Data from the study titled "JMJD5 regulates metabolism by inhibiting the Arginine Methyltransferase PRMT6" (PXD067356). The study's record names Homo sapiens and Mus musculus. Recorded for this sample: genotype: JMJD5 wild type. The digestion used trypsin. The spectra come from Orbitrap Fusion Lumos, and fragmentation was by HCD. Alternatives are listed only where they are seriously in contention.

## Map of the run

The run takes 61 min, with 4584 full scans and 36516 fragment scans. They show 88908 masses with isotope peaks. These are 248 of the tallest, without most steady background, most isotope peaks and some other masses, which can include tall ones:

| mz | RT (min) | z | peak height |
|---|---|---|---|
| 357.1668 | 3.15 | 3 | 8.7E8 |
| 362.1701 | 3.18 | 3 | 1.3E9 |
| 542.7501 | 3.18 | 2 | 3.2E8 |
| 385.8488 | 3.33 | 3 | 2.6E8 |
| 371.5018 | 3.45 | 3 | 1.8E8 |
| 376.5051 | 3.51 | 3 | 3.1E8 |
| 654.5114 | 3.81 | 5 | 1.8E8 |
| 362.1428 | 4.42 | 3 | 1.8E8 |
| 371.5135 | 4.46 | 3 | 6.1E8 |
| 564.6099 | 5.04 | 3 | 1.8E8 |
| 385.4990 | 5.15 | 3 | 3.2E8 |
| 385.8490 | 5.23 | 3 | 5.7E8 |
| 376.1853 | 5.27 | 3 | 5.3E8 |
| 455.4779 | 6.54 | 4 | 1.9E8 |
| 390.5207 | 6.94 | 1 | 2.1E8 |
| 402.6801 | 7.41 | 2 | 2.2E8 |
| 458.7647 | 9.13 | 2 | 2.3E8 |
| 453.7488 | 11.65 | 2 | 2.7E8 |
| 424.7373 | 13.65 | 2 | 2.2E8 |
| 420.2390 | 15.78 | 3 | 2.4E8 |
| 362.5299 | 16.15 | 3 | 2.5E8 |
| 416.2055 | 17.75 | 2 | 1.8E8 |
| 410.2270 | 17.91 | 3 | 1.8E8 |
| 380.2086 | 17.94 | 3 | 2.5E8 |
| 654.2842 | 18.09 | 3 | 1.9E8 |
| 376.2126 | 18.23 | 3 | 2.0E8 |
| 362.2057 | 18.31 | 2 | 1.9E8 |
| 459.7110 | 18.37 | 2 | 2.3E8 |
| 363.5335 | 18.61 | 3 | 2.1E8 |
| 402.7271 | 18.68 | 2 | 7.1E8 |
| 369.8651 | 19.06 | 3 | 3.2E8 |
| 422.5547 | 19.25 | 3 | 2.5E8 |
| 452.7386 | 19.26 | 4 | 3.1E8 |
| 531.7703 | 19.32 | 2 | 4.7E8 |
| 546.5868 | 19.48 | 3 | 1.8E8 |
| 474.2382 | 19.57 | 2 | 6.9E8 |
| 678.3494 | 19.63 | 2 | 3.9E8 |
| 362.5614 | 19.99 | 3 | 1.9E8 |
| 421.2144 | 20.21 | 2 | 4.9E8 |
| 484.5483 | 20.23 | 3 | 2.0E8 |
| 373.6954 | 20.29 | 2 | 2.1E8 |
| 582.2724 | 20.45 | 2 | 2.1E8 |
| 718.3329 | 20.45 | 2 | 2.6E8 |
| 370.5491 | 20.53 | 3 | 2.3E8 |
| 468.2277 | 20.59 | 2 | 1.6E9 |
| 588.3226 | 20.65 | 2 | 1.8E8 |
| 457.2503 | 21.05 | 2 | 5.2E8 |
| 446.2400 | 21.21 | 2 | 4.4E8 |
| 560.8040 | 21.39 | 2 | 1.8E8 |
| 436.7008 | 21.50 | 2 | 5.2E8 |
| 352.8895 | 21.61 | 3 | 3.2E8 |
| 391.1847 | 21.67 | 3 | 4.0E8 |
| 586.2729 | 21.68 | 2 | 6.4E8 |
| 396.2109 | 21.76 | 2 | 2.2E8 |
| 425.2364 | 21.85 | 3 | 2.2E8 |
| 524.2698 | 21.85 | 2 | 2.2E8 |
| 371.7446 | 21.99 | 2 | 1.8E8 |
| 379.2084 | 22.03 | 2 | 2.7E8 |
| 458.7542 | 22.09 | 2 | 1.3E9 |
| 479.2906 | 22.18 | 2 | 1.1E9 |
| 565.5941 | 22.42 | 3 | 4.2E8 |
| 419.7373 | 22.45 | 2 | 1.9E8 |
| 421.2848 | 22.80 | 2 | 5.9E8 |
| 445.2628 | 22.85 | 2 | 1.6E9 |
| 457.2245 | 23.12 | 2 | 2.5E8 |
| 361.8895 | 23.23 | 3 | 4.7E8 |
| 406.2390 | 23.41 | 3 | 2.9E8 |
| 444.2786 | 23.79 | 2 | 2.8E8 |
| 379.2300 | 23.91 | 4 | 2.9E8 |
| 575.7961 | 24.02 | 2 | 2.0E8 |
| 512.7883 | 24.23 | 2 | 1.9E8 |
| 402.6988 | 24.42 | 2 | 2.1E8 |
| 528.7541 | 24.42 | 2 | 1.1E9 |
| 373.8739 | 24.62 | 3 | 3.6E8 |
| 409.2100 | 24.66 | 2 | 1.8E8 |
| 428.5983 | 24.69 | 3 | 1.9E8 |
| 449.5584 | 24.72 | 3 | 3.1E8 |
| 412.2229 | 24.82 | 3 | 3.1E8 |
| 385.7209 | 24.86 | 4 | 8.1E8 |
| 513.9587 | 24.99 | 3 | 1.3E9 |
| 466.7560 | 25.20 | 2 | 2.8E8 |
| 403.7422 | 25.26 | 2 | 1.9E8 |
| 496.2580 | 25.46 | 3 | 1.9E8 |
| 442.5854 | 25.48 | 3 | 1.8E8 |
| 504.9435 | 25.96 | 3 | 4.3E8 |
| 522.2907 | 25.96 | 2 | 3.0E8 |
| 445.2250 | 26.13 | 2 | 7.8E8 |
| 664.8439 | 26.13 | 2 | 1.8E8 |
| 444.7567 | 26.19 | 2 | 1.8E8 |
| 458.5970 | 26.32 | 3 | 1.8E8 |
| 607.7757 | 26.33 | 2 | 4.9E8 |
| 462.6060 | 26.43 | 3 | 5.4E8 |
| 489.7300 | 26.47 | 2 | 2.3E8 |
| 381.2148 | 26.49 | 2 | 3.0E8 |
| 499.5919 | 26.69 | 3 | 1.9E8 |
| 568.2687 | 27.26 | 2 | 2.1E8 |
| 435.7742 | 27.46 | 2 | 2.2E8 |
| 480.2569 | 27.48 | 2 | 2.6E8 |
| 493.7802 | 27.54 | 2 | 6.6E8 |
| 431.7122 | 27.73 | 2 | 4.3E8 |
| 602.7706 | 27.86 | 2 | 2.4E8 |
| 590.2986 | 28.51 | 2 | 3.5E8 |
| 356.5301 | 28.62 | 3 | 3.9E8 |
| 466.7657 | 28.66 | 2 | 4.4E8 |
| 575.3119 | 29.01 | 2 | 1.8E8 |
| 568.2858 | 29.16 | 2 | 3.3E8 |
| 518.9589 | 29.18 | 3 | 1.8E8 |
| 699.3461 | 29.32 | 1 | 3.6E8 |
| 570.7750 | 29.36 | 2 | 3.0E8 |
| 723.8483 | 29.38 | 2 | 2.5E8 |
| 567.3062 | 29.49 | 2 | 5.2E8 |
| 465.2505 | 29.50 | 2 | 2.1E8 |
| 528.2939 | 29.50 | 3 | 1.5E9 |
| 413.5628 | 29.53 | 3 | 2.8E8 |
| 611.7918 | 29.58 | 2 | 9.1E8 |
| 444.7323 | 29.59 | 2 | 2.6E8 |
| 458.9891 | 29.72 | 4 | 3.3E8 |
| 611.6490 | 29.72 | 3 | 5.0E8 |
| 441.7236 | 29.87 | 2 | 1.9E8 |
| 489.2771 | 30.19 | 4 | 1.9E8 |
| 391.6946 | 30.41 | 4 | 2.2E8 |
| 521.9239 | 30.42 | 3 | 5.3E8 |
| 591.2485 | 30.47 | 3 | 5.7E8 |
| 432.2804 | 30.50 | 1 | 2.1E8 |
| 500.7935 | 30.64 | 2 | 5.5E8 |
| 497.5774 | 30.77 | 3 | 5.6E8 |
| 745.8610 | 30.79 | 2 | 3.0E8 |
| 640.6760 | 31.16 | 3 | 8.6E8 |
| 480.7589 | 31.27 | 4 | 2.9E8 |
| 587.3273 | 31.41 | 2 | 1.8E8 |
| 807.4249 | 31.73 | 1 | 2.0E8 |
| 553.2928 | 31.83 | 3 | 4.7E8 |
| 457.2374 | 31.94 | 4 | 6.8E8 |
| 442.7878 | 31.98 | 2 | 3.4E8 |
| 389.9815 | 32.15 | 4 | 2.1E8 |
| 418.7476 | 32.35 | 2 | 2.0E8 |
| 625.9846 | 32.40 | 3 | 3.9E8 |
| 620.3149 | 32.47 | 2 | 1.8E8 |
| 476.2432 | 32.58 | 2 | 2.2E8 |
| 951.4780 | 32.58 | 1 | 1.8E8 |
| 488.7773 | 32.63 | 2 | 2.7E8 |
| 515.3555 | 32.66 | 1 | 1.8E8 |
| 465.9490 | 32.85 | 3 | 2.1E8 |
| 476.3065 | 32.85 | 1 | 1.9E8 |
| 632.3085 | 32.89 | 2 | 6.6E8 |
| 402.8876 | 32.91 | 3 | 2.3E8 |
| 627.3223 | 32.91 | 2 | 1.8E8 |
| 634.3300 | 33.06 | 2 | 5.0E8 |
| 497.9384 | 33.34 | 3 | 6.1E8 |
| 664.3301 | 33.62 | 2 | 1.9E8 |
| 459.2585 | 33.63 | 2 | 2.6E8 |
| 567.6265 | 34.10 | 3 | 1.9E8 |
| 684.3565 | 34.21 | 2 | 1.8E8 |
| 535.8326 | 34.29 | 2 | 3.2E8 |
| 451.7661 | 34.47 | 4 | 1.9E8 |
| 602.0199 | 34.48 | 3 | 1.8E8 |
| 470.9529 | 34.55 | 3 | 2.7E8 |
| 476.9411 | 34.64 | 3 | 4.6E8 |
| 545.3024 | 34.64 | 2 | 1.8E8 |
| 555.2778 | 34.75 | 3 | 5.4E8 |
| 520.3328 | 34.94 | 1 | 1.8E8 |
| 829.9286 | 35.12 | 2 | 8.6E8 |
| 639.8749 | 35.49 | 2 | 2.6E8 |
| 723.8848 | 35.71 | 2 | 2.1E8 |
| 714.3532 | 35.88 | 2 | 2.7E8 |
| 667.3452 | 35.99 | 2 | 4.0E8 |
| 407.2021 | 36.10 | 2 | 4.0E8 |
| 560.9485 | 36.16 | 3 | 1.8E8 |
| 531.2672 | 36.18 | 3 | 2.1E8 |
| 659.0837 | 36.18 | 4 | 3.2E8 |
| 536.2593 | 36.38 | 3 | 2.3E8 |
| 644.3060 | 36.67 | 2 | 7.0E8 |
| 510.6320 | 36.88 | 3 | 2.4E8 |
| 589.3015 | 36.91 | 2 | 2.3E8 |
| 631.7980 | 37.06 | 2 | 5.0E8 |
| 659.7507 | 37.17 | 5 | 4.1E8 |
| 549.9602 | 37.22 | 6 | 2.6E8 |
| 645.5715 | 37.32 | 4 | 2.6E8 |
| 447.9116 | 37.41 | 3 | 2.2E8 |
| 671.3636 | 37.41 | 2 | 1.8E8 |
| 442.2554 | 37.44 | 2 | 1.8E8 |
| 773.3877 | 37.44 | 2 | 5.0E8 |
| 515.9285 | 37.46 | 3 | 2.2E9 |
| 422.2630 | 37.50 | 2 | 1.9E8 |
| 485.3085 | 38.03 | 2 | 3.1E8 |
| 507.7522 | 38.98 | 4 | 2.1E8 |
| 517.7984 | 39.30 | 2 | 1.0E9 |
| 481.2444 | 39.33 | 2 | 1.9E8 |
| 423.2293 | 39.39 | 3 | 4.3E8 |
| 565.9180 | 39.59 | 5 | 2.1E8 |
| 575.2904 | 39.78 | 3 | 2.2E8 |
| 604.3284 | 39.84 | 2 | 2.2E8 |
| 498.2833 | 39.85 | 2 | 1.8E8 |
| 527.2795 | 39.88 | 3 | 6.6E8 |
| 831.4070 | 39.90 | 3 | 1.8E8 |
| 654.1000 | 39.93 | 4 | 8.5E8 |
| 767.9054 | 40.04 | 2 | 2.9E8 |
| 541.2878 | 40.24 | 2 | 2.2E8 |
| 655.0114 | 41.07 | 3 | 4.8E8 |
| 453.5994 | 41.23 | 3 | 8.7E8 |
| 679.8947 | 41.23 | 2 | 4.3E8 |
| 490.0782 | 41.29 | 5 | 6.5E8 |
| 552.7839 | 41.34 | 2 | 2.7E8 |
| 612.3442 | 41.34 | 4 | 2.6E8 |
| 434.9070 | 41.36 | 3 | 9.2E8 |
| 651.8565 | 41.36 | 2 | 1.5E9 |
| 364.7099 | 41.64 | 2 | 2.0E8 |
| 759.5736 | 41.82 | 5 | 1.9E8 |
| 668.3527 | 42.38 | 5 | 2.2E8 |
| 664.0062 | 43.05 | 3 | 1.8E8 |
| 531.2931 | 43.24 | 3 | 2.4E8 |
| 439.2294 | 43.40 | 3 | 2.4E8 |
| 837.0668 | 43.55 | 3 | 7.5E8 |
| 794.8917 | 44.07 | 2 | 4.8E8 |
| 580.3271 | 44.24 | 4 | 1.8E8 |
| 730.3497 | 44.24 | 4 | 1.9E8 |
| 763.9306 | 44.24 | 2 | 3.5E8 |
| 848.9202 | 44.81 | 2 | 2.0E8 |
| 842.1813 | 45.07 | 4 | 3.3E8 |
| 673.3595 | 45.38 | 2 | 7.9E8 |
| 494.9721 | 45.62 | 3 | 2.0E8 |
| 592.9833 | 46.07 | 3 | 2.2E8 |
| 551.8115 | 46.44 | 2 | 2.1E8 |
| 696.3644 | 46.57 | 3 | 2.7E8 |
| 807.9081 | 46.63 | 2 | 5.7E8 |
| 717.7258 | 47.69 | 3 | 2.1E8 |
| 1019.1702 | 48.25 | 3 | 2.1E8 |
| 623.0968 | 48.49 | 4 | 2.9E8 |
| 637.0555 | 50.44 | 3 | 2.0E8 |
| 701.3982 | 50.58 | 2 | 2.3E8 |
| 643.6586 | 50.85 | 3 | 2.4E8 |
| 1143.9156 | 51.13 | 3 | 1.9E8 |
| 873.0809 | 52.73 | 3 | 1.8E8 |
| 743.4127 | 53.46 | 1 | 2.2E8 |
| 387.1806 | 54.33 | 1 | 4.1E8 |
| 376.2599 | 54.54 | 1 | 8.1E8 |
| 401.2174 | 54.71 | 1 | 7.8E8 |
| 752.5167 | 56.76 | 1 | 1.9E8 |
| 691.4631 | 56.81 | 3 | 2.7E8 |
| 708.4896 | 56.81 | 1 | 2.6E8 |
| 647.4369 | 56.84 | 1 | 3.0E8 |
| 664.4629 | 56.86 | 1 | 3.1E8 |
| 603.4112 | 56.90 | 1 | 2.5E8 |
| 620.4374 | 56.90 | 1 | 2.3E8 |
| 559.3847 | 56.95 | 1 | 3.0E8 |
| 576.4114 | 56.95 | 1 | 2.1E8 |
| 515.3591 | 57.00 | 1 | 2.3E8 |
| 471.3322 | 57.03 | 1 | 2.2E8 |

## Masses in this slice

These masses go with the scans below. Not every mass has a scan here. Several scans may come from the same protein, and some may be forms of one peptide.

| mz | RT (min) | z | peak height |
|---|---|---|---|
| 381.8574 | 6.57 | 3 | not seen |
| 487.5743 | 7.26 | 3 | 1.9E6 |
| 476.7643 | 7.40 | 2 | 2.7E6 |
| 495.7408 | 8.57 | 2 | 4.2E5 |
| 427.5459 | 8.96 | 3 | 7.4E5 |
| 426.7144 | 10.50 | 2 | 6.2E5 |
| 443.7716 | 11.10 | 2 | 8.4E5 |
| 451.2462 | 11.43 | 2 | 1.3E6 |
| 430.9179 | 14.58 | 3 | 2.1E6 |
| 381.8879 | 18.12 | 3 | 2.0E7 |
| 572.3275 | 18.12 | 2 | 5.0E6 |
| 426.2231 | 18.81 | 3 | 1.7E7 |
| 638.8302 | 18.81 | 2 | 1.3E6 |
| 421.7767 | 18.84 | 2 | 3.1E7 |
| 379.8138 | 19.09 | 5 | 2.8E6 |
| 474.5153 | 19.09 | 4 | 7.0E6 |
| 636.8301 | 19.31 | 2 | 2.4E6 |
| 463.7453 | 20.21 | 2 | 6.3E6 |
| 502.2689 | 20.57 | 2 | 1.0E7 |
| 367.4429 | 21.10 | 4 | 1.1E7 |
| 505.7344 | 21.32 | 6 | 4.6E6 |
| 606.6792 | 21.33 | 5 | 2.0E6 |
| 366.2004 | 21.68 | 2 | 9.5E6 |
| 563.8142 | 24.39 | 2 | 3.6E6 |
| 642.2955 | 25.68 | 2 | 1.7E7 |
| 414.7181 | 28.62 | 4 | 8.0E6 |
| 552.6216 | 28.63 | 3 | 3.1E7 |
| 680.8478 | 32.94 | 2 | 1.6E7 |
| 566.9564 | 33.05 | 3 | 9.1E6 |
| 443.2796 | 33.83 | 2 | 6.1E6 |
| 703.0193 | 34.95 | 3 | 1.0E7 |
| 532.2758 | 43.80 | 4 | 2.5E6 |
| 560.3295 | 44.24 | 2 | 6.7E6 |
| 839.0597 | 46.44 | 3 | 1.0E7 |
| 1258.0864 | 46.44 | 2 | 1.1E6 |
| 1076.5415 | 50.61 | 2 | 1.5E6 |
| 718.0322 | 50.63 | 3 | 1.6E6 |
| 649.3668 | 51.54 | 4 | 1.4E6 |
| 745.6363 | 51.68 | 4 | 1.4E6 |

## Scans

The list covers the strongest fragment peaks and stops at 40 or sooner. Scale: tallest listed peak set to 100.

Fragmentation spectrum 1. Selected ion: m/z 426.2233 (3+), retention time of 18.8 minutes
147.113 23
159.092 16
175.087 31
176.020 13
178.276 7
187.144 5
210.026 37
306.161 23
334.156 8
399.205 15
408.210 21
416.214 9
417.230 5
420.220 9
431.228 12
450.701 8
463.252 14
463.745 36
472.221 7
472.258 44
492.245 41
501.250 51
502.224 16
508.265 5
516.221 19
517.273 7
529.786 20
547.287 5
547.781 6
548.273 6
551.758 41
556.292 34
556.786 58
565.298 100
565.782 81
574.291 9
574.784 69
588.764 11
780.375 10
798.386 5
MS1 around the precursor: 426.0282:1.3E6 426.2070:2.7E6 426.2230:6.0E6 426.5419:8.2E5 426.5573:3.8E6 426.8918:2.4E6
What each peak is:
* 147.113 = y1
* 159.092 = Imm-W
* 306.161 = a2
* 334.156 = b2
* 416.214 = y4
* 420.220 = parent-18^3
* 431.228 = b6^2
* 463.252 = y8-18^2
* 463.745 = y8-17^2
* 472.258 = y8^2
* 508.265 = b8^2
* 556.292 = y9-18^2
* 556.786 = y9-17^2
* 565.298 = y9^2
* 565.782 = b9^2
Call: FWTRNRPGDK, probability 99%

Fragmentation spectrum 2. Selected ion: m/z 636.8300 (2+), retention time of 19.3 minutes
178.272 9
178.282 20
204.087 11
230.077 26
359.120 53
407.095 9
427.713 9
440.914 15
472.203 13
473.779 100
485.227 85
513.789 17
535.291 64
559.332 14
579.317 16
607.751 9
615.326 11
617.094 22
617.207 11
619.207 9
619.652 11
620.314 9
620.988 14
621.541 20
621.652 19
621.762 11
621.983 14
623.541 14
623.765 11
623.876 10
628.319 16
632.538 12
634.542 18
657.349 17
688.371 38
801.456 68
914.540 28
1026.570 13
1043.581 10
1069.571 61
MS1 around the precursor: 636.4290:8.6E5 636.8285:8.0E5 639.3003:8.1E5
What each peak is:
* 230.077 = b2
* 359.120 = b3
* 472.203 = b4
* 559.332 = y4
* 579.317 = y9^2
* 628.319 = parent-17^2
* 688.371 = y5
* 801.456 = y6
* 914.540 = y7
* 1043.581 = y8
Call: DNEIIEQQRK, probability 99%

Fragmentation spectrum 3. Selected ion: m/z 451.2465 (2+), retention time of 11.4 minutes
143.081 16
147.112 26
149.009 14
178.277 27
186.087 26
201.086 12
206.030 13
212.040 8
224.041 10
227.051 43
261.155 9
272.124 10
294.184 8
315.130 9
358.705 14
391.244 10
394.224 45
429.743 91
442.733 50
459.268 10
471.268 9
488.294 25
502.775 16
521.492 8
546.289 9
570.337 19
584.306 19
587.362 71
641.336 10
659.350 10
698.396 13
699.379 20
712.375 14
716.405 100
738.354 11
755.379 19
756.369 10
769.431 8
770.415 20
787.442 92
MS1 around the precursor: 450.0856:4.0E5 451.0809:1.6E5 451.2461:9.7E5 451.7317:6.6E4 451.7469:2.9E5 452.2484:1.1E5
What each peak is:
* 147.112 = y1
* 186.087 = b2
* 201.086 = int(AE)
* 261.155 = y2
* 294.184 = y5^2
* 315.130 = b3
* 358.705 = y6^2
* 394.224 = y7^2
* 442.733 = parent-17^2
* 471.268 = y4-17
* 488.294 = y4
* 570.337 = y5-17
* 587.362 = y5
* 641.336 = b6
* 698.396 = y6-18
* 699.379 = y6-17
* 716.405 = y6
* 738.354 = b7-17
* 755.379 = b7
* 769.431 = y7-18
* 770.415 = y7-17
* 787.442 = y7
Call: [Carbamyl]-AAEVRANK, probability 90%

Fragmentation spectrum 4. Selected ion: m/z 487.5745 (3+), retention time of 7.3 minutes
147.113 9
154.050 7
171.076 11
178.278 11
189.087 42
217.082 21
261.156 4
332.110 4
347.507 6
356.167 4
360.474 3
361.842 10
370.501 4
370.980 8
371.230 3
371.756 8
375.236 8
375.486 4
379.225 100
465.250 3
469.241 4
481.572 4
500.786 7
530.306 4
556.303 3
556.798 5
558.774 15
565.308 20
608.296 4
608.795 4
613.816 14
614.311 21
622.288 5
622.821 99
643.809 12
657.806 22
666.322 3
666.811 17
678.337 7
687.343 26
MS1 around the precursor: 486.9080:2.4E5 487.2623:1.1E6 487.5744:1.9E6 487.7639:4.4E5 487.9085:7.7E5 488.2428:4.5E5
What each peak is:
* 147.113 = y1
* 189.087 = a2
* 217.082 = b2
* 332.110 = b3
* 371.230 = y4-17
* 481.572 = parent-18^3
* 500.786 = y9^2
* 556.303 = y10-18^2
* 556.798 = y10-17^2
* 565.308 = y10^2
* 613.816 = y11-18^2
* 614.311 = y11-17^2
* 622.288 = b11^2
* 622.821 = y11^2
* 657.806 = b12^2
* 678.337 = y12-18^2
* 687.343 = y12^2
Call: SEDEANRDRVAAK, probability 99%

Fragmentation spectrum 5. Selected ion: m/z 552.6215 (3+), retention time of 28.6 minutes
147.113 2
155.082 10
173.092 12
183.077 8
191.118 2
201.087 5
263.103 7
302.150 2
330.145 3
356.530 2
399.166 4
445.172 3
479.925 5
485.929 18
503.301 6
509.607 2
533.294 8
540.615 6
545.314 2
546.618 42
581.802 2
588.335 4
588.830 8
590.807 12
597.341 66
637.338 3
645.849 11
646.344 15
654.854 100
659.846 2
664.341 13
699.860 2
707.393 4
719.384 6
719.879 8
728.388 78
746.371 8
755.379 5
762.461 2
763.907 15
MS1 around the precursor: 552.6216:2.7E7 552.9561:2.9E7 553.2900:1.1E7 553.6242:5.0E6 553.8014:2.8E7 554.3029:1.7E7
What each peak is:
* 147.113 = y1
* 173.092 = a2
* 183.077 = b2-18
* 201.087 = b2
* 263.103 = int(FD)
* 330.145 = b3-18
* 445.172 = b4-18
* 485.929 = y12^3
* 503.301 = y8^2
* 509.607 = y13^3
* 545.314 = y9-17^2
* 546.618 = parent-18^3
* 588.335 = y10-18^2
* 588.830 = y10-17^2
* 597.341 = y10^2
* 645.849 = y11-18^2
* 646.344 = y11-17^2
* 654.854 = y11^2
* 719.384 = y12-18^2
* 719.879 = y12-17^2
* 728.388 = y12^2
* 746.371 = b13-18^2
* 755.379 = b13^2
* 762.461 = y6
* 763.907 = y13^2
Call: EAFDSTSRFARLQK, probability 99%

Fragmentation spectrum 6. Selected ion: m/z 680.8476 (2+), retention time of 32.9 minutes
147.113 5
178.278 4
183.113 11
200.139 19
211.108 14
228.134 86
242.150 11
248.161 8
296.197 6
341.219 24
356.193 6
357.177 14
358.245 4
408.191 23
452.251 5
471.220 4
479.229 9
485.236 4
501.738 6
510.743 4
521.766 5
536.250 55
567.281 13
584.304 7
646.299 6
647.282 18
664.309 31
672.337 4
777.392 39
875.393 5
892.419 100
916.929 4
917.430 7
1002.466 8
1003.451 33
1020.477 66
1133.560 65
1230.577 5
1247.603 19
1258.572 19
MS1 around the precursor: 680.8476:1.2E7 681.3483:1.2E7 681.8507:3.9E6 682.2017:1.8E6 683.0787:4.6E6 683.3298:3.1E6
What each peak is:
* 147.113 = y1
* 200.139 = a2
* 211.108 = b2-17
* 228.134 = b2
* 242.150 = int(LQ)
* 248.161 = y2
* 341.219 = b3
* 356.193 = int(NLQ)
* 357.177 = int(LQD)
* 408.191 = y3
* 452.251 = b4-17
* 471.220 = int(NLQD)
* 479.229 = y4
* 485.236 = int(QDLQ)
* 501.738 = y9-18^2
* 510.743 = y9^2
* 536.250 = y5
* 567.281 = y10^2
* 584.304 = b5
* 646.299 = y6-18
* 647.282 = y6-17
* 664.309 = y6
* 672.337 = parent-17^2
* 777.392 = y7
* 875.393 = y8-17
* 892.419 = y8
* 1002.466 = y9-18
* 1003.451 = y9-17
* 1020.477 = y9
* 1133.560 = y10
* 1230.577 = y11-17
* 1247.603 = y11
Call: INLQDLQGAC[Carbamidomethyl]TK, probability 99%

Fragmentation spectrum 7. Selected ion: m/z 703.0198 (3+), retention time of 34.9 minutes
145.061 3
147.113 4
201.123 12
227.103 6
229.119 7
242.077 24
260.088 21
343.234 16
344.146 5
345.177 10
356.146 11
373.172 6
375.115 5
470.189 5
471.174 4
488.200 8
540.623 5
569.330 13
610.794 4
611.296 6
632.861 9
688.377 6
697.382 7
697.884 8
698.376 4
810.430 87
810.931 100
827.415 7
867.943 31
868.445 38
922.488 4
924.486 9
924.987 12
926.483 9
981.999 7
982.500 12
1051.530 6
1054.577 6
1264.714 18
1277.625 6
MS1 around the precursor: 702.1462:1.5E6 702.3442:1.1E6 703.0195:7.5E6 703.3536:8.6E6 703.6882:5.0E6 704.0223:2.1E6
What each peak is:
* 145.061 = b2
* 147.113 = y1
* 201.123 = int(DL-28)
* 227.103 = int(PE)
* 229.119 = int(DL)
* 242.077 = b3-18
* 260.088 = b3
* 343.234 = y3
* 344.146 = int(DLD)
* 345.177 = a4
* 356.146 = int(PEE)
* 373.172 = b4
* 470.189 = b5-18
* 471.174 = int(DPEE)
* 488.200 = b5
* 569.330 = y5
* 632.861 = y11^2
* 688.377 = y12-18^2
* 697.382 = y12^2
* 697.884 = y12^2 M+1
* 698.376 = y6
* 810.430 = y14^2
* 810.931 = y14^2 M+1
* 827.415 = y7
* 867.943 = y15^2
* 868.445 = y15^2 M+1
* 924.486 = y16^2
* 924.987 = y16^2 M+1
* 926.483 = y8
* 981.999 = y17^2
* 982.500 = y17^2 M+1
* 1054.577 = y9
* 1264.714 = y11
Call: GSDLDPEEPIKVEEPEPVK, probability 99%

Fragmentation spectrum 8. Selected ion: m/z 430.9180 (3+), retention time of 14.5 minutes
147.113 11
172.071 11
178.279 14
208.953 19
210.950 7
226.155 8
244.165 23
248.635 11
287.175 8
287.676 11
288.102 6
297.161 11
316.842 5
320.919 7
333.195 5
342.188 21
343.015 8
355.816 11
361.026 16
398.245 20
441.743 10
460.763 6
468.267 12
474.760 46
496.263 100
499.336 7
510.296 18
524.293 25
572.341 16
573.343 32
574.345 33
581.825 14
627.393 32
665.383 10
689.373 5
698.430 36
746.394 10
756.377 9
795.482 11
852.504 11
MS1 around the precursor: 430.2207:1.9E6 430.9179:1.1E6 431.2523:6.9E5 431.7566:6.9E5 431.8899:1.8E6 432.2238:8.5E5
What each peak is:
* 147.113 = y1
* 226.155 = y2-18
* 244.165 = y2
* 248.635 = b6^2
* 297.161 = b7^2
* 342.188 = b4
* 398.245 = y7^2
* 468.267 = a6
* 474.760 = b10^2
* 496.263 = b6
* 499.336 = y4
* 524.293 = b11^2
* 627.393 = y5
* 698.430 = y6
* 795.482 = y7
* 852.504 = y8
Call: GR[Methyl]GGPGPAQRVPK, probability 85%

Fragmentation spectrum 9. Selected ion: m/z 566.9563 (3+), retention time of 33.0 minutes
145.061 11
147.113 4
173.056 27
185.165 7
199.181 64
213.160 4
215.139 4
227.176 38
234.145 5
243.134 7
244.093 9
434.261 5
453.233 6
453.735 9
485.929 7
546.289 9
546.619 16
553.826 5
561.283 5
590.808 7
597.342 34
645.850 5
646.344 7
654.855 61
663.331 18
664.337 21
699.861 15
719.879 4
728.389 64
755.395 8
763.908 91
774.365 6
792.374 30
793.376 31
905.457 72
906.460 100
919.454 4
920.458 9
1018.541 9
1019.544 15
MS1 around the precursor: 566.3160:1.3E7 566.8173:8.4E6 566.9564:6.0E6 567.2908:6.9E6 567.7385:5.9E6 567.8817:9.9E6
What each peak is:
* 145.061 = a1
* 147.113 = y1
* 173.056 = b1
* 244.093 = b2
* 485.929 = y12^3
* 553.826 = y9^2
* 561.283 = parent-17^3
* 597.342 = y10^2
* 645.850 = y11-18^2
* 646.344 = y11-17^2
* 654.855 = y11^2
* 719.879 = y12-17^2
* 728.389 = y12^2
* 755.395 = y13-17^2
* 763.908 = y13^2
Call: [Carbamyl]-EAFDSTSRFARLQK, probability 40%

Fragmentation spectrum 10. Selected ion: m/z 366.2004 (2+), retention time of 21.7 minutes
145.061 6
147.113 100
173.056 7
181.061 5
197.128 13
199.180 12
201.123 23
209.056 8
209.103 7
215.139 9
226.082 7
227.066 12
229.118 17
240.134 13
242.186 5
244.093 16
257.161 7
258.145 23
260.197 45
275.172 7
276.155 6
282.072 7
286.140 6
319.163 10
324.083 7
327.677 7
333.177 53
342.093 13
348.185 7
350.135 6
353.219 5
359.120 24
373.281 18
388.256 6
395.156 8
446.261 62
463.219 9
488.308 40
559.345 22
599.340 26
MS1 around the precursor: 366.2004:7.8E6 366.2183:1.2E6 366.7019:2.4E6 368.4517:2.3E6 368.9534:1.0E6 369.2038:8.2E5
What each peak is:
* 145.061 = a2
* 147.113 = y1
* 173.056 = b2
* 201.123 = int(DI-28)
* 229.118 = int(DI)
* 258.145 = a3
* 276.155 = y2
* 286.140 = b3
* 333.177 = y3
* 446.261 = y4
* 559.345 = y5
Call: GDILGEK, probability 75%

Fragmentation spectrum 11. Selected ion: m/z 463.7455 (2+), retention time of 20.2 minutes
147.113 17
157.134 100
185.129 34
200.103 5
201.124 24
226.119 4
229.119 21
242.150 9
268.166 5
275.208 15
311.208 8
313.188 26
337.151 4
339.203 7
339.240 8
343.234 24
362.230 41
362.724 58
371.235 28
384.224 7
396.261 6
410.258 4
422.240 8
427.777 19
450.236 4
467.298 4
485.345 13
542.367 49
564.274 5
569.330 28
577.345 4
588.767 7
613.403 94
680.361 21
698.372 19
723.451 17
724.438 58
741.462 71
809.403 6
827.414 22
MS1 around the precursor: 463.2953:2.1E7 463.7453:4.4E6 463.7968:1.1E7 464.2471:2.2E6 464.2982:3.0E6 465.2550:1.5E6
Compared with scan 7, the neutral mass is about 1180.56 Da lighter. The peaks in common include scan 7's y1, y3, y5, y6 and y7.
What each peak is:
* 147.113 = y1
* 201.124 = a2
* 229.119 = b2
* 343.234 = y3
* 569.330 = y5
* 680.361 = y6-18
* 698.372 = y6
* 809.403 = y7-18
* 827.414 = y7
Call: VEEPEPVK, probability 99%
Another precursor seems to contribute: ALQAGPLKK (2+), giving b2 185.129, y2 275.208, b3 313.188, b4 384.224, y4 485.345, y5 542.367, y6 613.403, y7 741.462

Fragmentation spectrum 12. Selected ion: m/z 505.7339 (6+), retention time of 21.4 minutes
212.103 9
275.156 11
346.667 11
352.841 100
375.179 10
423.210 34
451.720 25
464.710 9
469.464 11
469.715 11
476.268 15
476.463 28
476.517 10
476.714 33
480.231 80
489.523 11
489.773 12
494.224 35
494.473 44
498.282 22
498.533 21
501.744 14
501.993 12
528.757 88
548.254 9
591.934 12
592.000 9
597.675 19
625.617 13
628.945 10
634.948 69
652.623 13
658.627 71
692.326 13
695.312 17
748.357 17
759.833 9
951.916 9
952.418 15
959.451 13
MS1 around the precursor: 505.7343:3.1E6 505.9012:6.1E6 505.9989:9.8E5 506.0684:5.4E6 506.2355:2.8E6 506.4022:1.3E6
What each peak is:
* 212.103 = int(GPG)
* 346.667 = b5^2
* 352.841 = y11^3
* 375.179 = b6^2
* 423.210 = y8^2
* 451.720 = y9^2
* 480.231 = y10^2
* 494.224 = b9-17^2
* 528.757 = y11^2
* 548.254 = b14^3
* 591.934 = b15^3
* 634.948 = b16^3
* 658.627 = b17^3
* 692.326 = b5
* 748.357 = y7
* 951.916 = b16^2
* 952.418 = b16^2 M+1
* 959.451 = y10
Call: RPWHDGPGTSEHREMEAPGGPSEDRGGK, probability 90%

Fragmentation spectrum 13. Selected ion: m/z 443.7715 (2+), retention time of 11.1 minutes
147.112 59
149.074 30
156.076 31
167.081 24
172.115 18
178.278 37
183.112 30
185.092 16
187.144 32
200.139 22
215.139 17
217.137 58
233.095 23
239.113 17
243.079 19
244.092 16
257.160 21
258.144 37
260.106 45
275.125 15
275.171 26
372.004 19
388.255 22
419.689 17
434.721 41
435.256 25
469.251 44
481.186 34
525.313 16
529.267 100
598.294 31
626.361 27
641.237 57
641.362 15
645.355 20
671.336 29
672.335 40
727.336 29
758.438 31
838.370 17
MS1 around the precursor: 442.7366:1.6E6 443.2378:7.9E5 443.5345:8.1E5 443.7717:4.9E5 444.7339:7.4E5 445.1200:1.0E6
What each peak is:
* 147.112 = y1
* 257.160 = y2-18
* 258.144 = y2-17
* 275.171 = y2
* 388.255 = y3
* 435.256 = parent-17^2
* 645.355 = y5
* 758.438 = y6
Call: KIQELQK, probability 65%; alternatively KLQEAAVK, probability 10%
More than one sequence is compatible with the scan.

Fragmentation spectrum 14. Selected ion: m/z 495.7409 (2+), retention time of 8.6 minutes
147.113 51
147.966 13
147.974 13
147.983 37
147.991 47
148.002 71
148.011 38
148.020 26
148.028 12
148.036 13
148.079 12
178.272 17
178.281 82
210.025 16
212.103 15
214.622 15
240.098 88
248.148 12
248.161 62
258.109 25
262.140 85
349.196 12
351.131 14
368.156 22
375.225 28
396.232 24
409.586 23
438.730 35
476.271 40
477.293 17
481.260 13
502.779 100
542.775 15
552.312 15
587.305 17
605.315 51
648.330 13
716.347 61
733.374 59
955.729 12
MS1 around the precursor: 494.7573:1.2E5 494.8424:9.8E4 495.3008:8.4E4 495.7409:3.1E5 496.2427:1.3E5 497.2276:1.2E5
What each peak is:
* 147.113 = y1
* 240.098 = b2-18
* 258.109 = b2
* 262.140 = y2
* 368.156 = b3-18
* 375.225 = y3
* 476.271 = y4
* 587.305 = y5-18
* 605.315 = y5
* 716.347 = y6-17
* 733.374 = y6
Call: EQQETIDK, probability 99%

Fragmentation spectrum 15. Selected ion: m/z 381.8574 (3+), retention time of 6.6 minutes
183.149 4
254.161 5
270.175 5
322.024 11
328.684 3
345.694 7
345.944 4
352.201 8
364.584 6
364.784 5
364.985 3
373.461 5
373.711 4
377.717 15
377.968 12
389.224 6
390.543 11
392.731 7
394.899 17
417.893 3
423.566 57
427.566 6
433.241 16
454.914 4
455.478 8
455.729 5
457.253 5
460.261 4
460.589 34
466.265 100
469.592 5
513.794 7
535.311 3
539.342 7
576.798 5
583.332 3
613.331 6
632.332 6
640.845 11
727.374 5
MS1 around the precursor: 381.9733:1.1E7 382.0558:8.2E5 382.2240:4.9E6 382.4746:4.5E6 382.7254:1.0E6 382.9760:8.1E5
What each peak is:
* 535.311 = b5
Call: AVRAHMESDK, probability 60%

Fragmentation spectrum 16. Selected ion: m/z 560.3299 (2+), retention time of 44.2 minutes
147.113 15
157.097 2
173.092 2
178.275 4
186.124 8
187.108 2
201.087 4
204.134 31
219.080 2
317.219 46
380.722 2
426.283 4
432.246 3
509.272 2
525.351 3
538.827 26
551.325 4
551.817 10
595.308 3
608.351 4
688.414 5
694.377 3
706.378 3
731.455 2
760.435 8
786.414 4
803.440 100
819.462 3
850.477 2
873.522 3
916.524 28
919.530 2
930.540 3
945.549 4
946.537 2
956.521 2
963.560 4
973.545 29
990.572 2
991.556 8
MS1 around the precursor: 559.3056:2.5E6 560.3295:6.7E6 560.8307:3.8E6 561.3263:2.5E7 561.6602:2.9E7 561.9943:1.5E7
What each peak is:
* 147.113 = y1
* 157.097 = b1
* 186.124 = y2-18
* 187.108 = y2-17
* 204.134 = y2
* 317.219 = y3
* 426.283 = b3
* 432.246 = y4
* 525.351 = b4
* 551.325 = parent-18^2
* 551.817 = parent-17^2
* 595.308 = y5
* 688.414 = b5
* 694.377 = y6
* 786.414 = b6-17
* 803.440 = b6
* 850.477 = y7
* 916.524 = b7
* 945.549 = y8-18
* 946.537 = y8-17
* 956.521 = b8-17
* 963.560 = y8
* 973.545 = b8
Call: [Carbamyl]-LLRVYDLGK, probability 90%

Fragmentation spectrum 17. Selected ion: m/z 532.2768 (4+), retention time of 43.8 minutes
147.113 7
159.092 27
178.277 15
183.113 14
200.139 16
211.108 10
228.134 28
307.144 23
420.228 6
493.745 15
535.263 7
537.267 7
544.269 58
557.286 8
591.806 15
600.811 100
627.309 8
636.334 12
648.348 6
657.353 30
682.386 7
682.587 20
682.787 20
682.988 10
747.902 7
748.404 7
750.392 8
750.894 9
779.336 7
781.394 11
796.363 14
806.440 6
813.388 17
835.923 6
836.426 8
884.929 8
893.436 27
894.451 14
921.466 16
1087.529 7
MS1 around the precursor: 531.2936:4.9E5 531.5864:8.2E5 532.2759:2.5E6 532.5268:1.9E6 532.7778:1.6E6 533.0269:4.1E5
What each peak is:
* 147.113 = y1
* 159.092 = Imm-W
* 200.139 = a2
* 211.108 = b2-17
* 228.134 = b2
* 307.144 = y2
* 420.228 = y3
* 493.745 = y8^2
* 535.263 = y9-18^2
* 544.269 = y9^2
* 557.286 = y4
* 591.806 = y10-18^2
* 600.811 = y10^2
* 627.309 = b6
* 648.348 = y11-18^2
* 657.353 = y11^2
* 750.392 = y12^2
* 750.894 = y12^2 M+1
* 796.363 = b7-17
* 813.388 = b7
* 835.923 = y14^2
* 836.426 = y14^2 M+1
* 884.929 = y15-17^2
* 893.436 = y15^2
* 1087.529 = y9
Call: LNLN[Deamidated]GNWLLTASRDHLC[Carbamidomethyl]K, probability 95%

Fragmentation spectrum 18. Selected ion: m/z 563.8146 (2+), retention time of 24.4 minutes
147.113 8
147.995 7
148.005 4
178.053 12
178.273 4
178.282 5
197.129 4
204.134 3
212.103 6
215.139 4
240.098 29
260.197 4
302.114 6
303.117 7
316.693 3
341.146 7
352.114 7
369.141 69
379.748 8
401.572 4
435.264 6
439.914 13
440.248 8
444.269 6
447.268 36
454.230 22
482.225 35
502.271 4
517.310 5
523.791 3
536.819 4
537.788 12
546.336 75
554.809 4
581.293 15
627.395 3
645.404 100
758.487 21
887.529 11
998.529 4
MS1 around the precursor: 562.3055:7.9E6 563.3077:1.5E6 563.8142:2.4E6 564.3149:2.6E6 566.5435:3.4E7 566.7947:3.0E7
What each peak is:
* 147.113 = y1
* 204.134 = y2
* 212.103 = a2
* 240.098 = b2
* 341.146 = a3
* 352.114 = b3-17
* 369.141 = b3
* 379.748 = y7^2
* 435.264 = y8-18^2
* 444.269 = y8^2
* 447.268 = y4
* 454.230 = a4
* 482.225 = b4
* 546.336 = y5
* 554.809 = parent-18^2
* 581.293 = b5
* 627.395 = y6-18
* 645.404 = y6
* 758.487 = y7
* 887.529 = y8
Call: [Gln->pyro-Glu]-QQEIVVSRGK, probability 99%

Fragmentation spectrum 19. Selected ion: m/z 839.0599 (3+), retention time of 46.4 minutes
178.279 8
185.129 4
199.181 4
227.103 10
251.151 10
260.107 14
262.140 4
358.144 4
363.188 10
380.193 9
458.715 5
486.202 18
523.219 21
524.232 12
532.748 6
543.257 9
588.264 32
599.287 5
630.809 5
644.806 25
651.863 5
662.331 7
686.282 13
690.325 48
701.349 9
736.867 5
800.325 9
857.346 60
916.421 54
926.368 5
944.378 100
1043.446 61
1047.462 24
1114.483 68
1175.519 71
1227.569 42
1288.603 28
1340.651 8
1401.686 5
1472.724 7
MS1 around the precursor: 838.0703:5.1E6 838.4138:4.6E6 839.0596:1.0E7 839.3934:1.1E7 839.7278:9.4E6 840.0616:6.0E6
What each peak is:
* 185.129 = int(LA)
* 227.103 = int(PE)
* 251.151 = b2
* 260.107 = int(MQ)
* 262.140 = y2
* 358.144 = int(PEM)
* 363.188 = y3
* 380.193 = b3
* 458.715 = b7^2
* 486.202 = int(PEMQ)
* 523.219 = y4
* 524.232 = b8^2
* 543.257 = b4
* 588.264 = b9^2
* 599.287 = int(PEMQI)
* 644.806 = b10^2
* 662.331 = a5
* 686.282 = y5
* 690.325 = b5
* 701.349 = b11^2
* 736.867 = b12^2
* 800.325 = y6
* 857.346 = y7
* 916.421 = b7
* 926.368 = y8-18
* 944.378 = y8
* 1043.446 = y9
* 1047.462 = b8
* 1114.483 = y10
* 1175.519 = b9
* 1227.569 = y11
* 1288.603 = b10
* 1340.651 = y12
* 1401.686 = b11
* 1472.724 = b12
Call: LHEYFPEMQILAVSGNYC[Carbamidomethyl]TDK, probability 99%

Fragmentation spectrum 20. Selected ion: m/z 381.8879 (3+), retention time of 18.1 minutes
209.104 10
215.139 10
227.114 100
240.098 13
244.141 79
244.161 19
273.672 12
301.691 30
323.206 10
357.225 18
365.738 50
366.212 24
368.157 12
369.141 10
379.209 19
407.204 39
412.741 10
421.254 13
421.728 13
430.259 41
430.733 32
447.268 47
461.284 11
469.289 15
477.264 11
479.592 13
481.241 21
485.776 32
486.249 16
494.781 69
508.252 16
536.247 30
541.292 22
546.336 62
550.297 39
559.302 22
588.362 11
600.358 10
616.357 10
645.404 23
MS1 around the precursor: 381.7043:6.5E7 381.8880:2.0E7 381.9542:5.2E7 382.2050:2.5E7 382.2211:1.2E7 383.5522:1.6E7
Compared with scan 18, this peptide measures about 17.03 Da heavier. Recurring here: that scan's y4, y5 and y6.
What each peak is:
* 240.098 = b2-17
* 273.672 = y5^2
* 323.206 = y6^2
* 368.157 = b3-18
* 369.141 = b3-17
* 447.268 = y4
* 481.241 = b4-18
* 546.336 = y5
* 645.404 = y6
Call: QQEIVVSRGK, probability 90%

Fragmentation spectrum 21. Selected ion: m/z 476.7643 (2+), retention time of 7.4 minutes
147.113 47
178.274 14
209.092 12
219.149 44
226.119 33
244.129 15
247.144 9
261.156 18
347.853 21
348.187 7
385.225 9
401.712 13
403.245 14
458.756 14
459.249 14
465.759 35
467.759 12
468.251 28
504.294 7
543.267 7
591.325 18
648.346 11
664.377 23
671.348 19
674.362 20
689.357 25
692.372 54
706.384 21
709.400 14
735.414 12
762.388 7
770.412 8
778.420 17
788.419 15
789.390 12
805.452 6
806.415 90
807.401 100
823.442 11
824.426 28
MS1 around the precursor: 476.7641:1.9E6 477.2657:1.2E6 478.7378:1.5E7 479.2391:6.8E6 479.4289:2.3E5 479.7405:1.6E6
What each peak is:
* 147.113 = y1
* 219.149 = a2
* 244.129 = y2-17
* 247.144 = b2
* 261.156 = y2
* 403.245 = b3
* 467.759 = parent-18^2
* 468.251 = parent-17^2
* 504.294 = b4
* 591.325 = b5
* 664.377 = a6
* 674.362 = b6-18
* 689.357 = y6-17
* 692.372 = b6
* 706.384 = y6
* 778.420 = a7
* 789.390 = b7-17
* 805.452 = y7
* 806.415 = b7
Call: FVRTSTNK, probability 99%

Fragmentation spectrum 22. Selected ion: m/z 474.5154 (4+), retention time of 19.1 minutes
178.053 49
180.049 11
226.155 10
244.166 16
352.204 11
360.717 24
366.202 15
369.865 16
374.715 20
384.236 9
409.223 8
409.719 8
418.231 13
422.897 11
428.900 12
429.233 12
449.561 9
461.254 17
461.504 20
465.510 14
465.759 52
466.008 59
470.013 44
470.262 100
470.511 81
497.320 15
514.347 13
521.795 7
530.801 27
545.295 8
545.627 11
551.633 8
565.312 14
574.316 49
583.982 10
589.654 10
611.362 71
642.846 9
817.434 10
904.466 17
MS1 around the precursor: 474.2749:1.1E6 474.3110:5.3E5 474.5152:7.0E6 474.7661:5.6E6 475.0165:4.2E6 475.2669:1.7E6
What each peak is:
* 226.155 = y2-18
* 244.166 = y2
* 366.202 = b6-17^2
* 374.715 = b6^2
* 384.236 = b3
* 409.223 = b7-18^2
* 409.719 = b7-17^2
* 418.231 = b7^2
* 428.900 = y11^3
* 429.233 = y11^3 M+1
* 470.013 = parent-18^4
* 470.262 = parent-17^4
* 470.511 = parent-17^4 M+1
* 497.320 = b4
* 521.795 = y9-18^2
* 530.801 = y9^2
* 565.312 = y10-18^2
* 574.316 = y10^2
* 611.362 = b5
* 642.846 = y11^2
Call: NRILNHSTSVMRNKPK, probability 90%

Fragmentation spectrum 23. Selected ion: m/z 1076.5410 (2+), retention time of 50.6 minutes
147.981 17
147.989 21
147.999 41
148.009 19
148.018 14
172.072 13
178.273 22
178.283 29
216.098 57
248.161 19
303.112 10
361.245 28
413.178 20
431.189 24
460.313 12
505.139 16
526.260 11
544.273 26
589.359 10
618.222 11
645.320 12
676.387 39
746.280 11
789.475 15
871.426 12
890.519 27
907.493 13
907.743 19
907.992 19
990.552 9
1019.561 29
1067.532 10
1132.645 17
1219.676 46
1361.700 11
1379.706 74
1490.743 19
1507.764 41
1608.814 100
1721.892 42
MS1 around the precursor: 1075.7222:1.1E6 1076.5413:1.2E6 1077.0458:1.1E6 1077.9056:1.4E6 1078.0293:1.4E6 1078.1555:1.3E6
What each peak is:
* 216.098 = b2
* 248.161 = y2
* 361.245 = y3
* 413.178 = b4-18
* 431.189 = b4
* 460.313 = y4
* 526.260 = b5-18
* 544.273 = b5
* 589.359 = y5
* 645.320 = b6
* 676.387 = y6
* 789.475 = y7
* 890.519 = y8
* 1019.561 = y9
* 1067.532 = parent-18^2
* 1132.645 = y10
* 1219.676 = y11
* 1361.700 = y12-18
* 1379.706 = y12
* 1490.743 = y13-17
* 1507.764 = y13
* 1608.814 = y14
* 1721.892 = y15
Call: NTSQLTQC[Carbamidomethyl]SLETLSEVLTK, probability 99%

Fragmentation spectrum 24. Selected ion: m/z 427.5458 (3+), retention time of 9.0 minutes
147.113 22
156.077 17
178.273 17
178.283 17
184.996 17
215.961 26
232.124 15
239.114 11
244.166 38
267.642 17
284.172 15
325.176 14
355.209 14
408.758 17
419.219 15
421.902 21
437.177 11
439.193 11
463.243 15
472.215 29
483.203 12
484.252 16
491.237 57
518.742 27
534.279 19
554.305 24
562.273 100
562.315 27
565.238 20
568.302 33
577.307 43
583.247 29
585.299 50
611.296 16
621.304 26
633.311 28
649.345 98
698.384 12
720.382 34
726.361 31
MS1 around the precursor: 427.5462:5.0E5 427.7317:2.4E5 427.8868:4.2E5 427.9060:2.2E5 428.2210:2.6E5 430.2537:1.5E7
What each peak is:
* 147.113 = y1
* 239.114 = b2
* 284.172 = y2
* 355.209 = y3
* 437.177 = b4-18
* 484.252 = y4
* 565.238 = b5-18
* 583.247 = b5
* 585.299 = y5
* 698.384 = y6
Call: HTDTQITEAHK, probability 99%
Another precursor seems to contribute: NRGYAASC[Carbamidomethyl]RVK (3+), giving b4 491.237, b5 562.273, y4 562.315, b6 633.311, y5 649.345, y6 720.382

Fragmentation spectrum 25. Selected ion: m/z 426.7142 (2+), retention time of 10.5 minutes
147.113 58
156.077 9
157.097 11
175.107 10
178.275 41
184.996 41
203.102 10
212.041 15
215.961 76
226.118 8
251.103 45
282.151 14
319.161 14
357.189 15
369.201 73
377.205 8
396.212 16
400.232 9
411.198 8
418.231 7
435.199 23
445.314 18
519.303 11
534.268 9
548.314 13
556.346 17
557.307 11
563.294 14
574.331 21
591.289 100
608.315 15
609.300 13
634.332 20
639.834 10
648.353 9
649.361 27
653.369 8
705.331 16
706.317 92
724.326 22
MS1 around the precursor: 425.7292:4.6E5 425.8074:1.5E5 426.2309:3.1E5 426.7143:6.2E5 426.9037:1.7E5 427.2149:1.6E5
What each peak is:
* 147.113 = y1
* 157.097 = int(VG)
* 251.103 = a2
* 319.161 = y3
* 369.201 = y6^2
* 418.231 = y4
* 435.199 = b3
* 534.268 = b4
* 557.307 = y5-17
* 563.294 = a5
* 574.331 = y5
* 591.289 = b5
* 706.317 = b6
Call: DYRVGDK, probability 99%

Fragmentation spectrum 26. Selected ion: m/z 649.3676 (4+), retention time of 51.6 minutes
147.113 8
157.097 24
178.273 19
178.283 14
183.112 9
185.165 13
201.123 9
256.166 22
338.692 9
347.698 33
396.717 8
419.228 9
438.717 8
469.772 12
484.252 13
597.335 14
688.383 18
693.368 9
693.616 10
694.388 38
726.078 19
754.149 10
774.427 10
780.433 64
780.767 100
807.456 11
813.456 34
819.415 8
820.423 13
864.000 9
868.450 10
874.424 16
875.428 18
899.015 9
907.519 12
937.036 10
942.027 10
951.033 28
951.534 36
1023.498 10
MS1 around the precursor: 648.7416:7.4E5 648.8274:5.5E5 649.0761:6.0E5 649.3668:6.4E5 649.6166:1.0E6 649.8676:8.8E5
What each peak is:
* 147.113 = y1
* 157.097 = b1
* 183.112 = int(IS-18)
* 201.123 = int(IS)
* 256.166 = b2
* 338.692 = y6-18^2
* 347.698 = y6^2
* 419.228 = b3
* 484.252 = y4
* 597.335 = y5
* 688.383 = y19^3
* 694.388 = y6
* 726.078 = y20^3
* 774.427 = y15-17^2
* 780.433 = y21^3
* 780.767 = y21^3 M+1
* 807.456 = b14^2
* 813.456 = y22^3
* 864.000 = b15^2
* 868.450 = y8
* 907.519 = b16^2
* 942.027 = b17-18^2
* 951.033 = b17^2
* 951.534 = b17^2 M+1
Call: [Carbamyl]-LVYILNRDAAARLTISSPLEAHK, probability 90%

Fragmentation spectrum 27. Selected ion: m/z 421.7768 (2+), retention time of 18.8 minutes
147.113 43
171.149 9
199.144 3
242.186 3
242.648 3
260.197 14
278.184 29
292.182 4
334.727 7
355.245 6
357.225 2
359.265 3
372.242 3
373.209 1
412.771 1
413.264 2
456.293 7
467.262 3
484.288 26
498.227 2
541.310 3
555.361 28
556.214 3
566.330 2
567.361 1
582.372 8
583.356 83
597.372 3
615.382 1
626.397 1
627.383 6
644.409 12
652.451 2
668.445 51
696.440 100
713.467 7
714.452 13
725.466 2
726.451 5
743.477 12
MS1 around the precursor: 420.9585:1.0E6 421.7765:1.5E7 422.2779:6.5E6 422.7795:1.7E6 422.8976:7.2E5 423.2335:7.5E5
What each peak is:
* 147.113 = y1
* 171.149 = a2
* 199.144 = b2
* 242.186 = y2-18
* 242.648 = b4^2
* 260.197 = y2
* 292.182 = b5^2
* 355.245 = b3
* 359.265 = y3
* 372.242 = y6^2
* 412.771 = parent-18^2
* 413.264 = parent-17^2
* 456.293 = a4
* 467.262 = b4-17
* 484.288 = b4
* 555.361 = a5
* 566.330 = b5-17
* 583.356 = b5
* 626.397 = y5-18
* 627.383 = y5-17
* 644.409 = y5
* 668.445 = a6
* 696.440 = b6
* 725.466 = y6-18
* 726.451 = y6-17
* 743.477 = y6
Call: VVREVLK, probability 99%

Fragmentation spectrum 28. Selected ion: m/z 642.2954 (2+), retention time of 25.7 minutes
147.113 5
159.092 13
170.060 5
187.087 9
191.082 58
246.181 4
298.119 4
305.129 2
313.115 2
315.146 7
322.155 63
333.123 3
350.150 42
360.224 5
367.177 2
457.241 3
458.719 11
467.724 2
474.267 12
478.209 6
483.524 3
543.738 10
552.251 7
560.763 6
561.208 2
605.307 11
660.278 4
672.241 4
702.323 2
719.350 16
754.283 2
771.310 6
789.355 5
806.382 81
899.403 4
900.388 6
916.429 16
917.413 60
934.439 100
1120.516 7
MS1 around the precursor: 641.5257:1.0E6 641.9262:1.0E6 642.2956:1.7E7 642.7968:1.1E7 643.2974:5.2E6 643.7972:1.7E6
What each peak is:
* 147.113 = y1
* 159.092 = Imm-W
* 246.181 = y2
* 315.146 = int(WQ)
* 322.155 = a2
* 333.123 = int(SNM)
* 350.150 = b2
* 360.224 = y3
* 457.241 = y4-17
* 458.719 = y8-18^2
* 467.724 = y8^2
* 474.267 = y4
* 478.209 = b3
* 552.251 = y9-17^2
* 560.763 = y9^2
* 605.307 = y5
* 702.323 = y6-17
* 719.350 = y6
* 789.355 = y7-17
* 806.382 = y7
* 916.429 = y8-18
* 917.413 = y8-17
* 934.439 = y8
* 1120.516 = y9
Call: YWQSNMNNVK, probability 99%

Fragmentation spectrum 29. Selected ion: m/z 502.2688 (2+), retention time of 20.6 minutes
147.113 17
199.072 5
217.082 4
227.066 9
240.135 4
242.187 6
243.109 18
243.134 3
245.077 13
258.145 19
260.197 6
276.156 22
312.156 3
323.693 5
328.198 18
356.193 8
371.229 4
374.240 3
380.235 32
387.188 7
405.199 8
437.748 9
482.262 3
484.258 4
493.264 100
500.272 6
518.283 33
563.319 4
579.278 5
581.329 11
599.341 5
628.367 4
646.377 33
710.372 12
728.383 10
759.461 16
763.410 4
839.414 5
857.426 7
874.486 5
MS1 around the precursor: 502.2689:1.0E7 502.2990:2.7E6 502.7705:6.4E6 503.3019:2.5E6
What each peak is:
* 147.113 = y1
* 217.082 = a2
* 227.066 = b2-18
* 242.187 = int(IK)
* 243.134 = int(LE)
* 245.077 = b2
* 258.145 = y2-18
* 276.156 = y2
* 323.693 = y5^2
* 371.229 = y6-18^2
* 380.235 = y6^2
* 387.188 = y3-18
* 405.199 = y3
* 437.748 = y7^2
* 493.264 = parent-18^2
* 500.272 = y4-18
* 518.283 = y4
* 581.329 = b5-18
* 599.341 = b5
* 628.367 = y5-18
* 646.377 = y5
* 710.372 = b6-18
* 728.383 = b6
* 759.461 = y6
* 839.414 = b7-18
* 857.426 = b7
* 874.486 = y7
Call: EDIKLEEK, probability 99%

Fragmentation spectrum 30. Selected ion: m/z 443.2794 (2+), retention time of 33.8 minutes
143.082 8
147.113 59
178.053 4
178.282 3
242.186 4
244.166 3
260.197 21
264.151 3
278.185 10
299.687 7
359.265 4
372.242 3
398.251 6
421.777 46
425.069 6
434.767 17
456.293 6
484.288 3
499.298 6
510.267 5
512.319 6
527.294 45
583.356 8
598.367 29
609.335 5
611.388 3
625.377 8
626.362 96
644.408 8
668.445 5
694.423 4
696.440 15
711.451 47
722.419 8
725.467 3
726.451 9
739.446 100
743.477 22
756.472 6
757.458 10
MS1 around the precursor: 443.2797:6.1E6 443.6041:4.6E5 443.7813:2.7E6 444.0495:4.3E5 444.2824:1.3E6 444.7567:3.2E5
Against scan 27, the neutral mass is about 43.01 Da heavier. The peaks in common include that scan's y1, y2, y3, y5, y6 and y6^2. Moved by the same mass, divided by the ion's charge: scan 27's b3 to 398.251, b4 to 527.294, b4^2 to 264.151, b5 to 626.362, b6 to 739.446.
What each peak is:
* 143.082 = b1
* 147.113 = y1
* 242.186 = y2-18
* 260.197 = y2
* 264.151 = b4^2
* 359.265 = y3
* 372.242 = y6^2
* 398.251 = b3
* 434.767 = parent-17^2
* 484.288 = int(VREV)
* 499.298 = a4
* 510.267 = b4-17
* 527.294 = b4
* 598.367 = a5
* 609.335 = b5-17
* 626.362 = b5
* 644.408 = y5
* 711.451 = a6
* 722.419 = b6-17
* 725.467 = y6-18
* 726.451 = y6-17
* 739.446 = b6
* 743.477 = y6
Call: [Carbamyl]-VVREVLK, probability 90%

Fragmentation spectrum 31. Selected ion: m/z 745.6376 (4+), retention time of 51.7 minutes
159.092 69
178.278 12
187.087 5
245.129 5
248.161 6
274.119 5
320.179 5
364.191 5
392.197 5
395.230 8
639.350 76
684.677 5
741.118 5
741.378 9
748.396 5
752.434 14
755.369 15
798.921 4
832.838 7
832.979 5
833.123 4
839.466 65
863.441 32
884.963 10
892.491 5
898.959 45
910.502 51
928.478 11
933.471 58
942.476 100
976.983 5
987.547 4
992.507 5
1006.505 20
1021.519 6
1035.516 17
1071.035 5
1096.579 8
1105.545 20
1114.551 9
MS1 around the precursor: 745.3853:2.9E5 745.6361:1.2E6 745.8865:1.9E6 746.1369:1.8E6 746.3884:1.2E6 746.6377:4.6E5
What each peak is:
* 159.092 = Imm-W
* 245.129 = int(PF)
* 248.161 = y2
* 274.119 = int(SW)
* 320.179 = y5^2
* 392.197 = int(PFF)
* 395.230 = y3
* 639.350 = y5
* 741.378 = parent-17^4
* 748.396 = b14^2
* 752.434 = y6
* 755.369 = b7
* 798.921 = b15^2
* 839.466 = y7
* 863.441 = b16^2
* 892.491 = y8-18
* 898.959 = b17^2
* 910.502 = y8
* 933.471 = b18-18^2
* 942.476 = b18^2
* 1035.516 = b19^2
* 1071.035 = b20^2
* 1096.579 = y9
* 1105.545 = b21-18^2
* 1114.551 = b21^2
Call: DSREGPLPTVSRVTTEASWASLPFFTK, probability 90%

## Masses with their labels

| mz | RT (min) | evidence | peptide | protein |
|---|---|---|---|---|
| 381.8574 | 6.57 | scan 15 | AVRAHMESDK (uncertain) | NUP98, if the peptide is right |
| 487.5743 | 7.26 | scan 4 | SEDEANRDRVAAK | HSPA2 |
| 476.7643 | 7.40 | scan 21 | FVRTSTNK | WDR33 |
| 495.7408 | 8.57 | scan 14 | EQQETIDK | CENPE |
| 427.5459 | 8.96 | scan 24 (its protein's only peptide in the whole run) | HTDTQITEAHK | HDX (rests on one peptide) |
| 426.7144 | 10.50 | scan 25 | DYRVGDK | MYO5C (or a close relative) |
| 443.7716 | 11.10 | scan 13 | KIQELQK (uncertain) | - |
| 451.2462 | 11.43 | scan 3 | [Carbamyl]-AAEVRANK | ATP6V1H |
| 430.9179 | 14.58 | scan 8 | GR[Methyl]GGPGPAQRVPK | WDR33 |
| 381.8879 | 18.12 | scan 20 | QQEIVVSRGK | SF3B3 |
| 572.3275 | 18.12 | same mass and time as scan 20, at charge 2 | QQEIVVSRGK | SF3B3 |
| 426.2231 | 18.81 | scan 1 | FWTRNRPGDK | WDR33 |
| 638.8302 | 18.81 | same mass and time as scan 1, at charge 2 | FWTRNRPGDK | WDR33 |
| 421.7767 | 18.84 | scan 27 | VVREVLK | HMGCR |
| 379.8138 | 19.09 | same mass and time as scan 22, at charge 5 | NRILNHSTSVMRNKPK | LRCH2 |
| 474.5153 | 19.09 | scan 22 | NRILNHSTSVMRNKPK | LRCH2 |
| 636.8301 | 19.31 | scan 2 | DNEIIEQQRK | CENPE |
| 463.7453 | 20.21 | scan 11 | VEEPEPVK | SKA1 |
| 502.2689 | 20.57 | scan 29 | EDIKLEEK | WDR33 |
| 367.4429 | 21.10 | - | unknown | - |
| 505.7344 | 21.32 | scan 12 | RPWHDGPGTSEHREMEAPGGPSEDRGGK | WDR33 |
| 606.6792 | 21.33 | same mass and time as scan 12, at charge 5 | RPWHDGPGTSEHREMEAPGGPSEDRGGK | WDR33 |
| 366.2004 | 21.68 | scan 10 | GDILGEK (uncertain) | - |
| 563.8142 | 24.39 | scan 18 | [Gln->pyro-Glu]-QQEIVVSRGK | SF3B3 |
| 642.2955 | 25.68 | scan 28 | YWQSNMNNVK | WDR33 |
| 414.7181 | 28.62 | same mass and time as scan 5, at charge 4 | EAFDSTSRFARLQK | HMGCR |
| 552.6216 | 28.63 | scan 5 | EAFDSTSRFARLQK | HMGCR |
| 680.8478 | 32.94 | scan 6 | INLQDLQGAC[Carbamidomethyl]TK | HMGCR |
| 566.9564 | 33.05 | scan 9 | [Carbamyl]-EAFDSTSRFARLQK (only a guess) | HMGCR, if the peptide is right |
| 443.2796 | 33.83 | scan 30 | [Carbamyl]-VVREVLK | HMGCR |
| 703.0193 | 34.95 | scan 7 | GSDLDPEEPIKVEEPEPVK | SKA1 |
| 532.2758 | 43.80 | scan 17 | LNLN[Deamidated]GNWLLTASRDHLC[Carbamidomethyl]K | WDR33 |
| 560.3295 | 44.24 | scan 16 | [Carbamyl]-LLRVYDLGK | SF3B3 |
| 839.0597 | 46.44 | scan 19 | LHEYFPEMQILAVSGNYC[Carbamidomethyl]TDK | HMGCR |
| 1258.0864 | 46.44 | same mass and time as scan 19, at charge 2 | LHEYFPEMQILAVSGNYC[Carbamidomethyl]TDK | HMGCR |
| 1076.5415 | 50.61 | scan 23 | NTSQLTQC[Carbamidomethyl]SLETLSEVLTK | ICE1 |
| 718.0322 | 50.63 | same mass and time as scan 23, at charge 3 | NTSQLTQC[Carbamidomethyl]SLETLSEVLTK | ICE1 |
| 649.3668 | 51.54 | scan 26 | [Carbamyl]-LVYILNRDAAARLTISSPLEAHK | SF3B3 |
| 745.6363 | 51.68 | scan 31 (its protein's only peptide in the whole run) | DSREGPLPTVSRVTTEASWASLPFFTK | FAM124A (rests on one peptide) |

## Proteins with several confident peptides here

- Scans 1, 8, 12, 17, 21, 28 and 29: 7 peptides of pre-mRNA 3' end processing protein WDR33 (WDR33, Q9C0J8). These scans cover residues 110-117, 187-196, 296-313, 401-410, 527-534 and 1233-1273 of its 1336 residues.
- Scans 2 and 14: 2 peptides of Centromere-associated protein E (CENPE, Q02224). These scans cover residues 1035-1044 and 1785-1792 of its 2701 residues.
- Scans 5, 6, 19, 27 and 30: 4 peptides of 3-hydroxy-3-methylglutaryl-coenzyme A reductase (HMGCR, P04035). These scans cover residues 620-633, 671-691, 716-722 and 874-885 of its 888 residues. Scan 9 may belong here too.
- Scans 7 and 11: 2 peptides of SKA complex subunit 1 (SKA1, Q96BD8). These scans cover residues 107-125 of its 255 residues.
- Scans 16, 18, 20 and 26: 3 peptides of Splicing factor 3B subunit 3 (SF3B3, Q15393). These scans cover residues 27-36, 140-162 and 966-974 of its 1217 residues.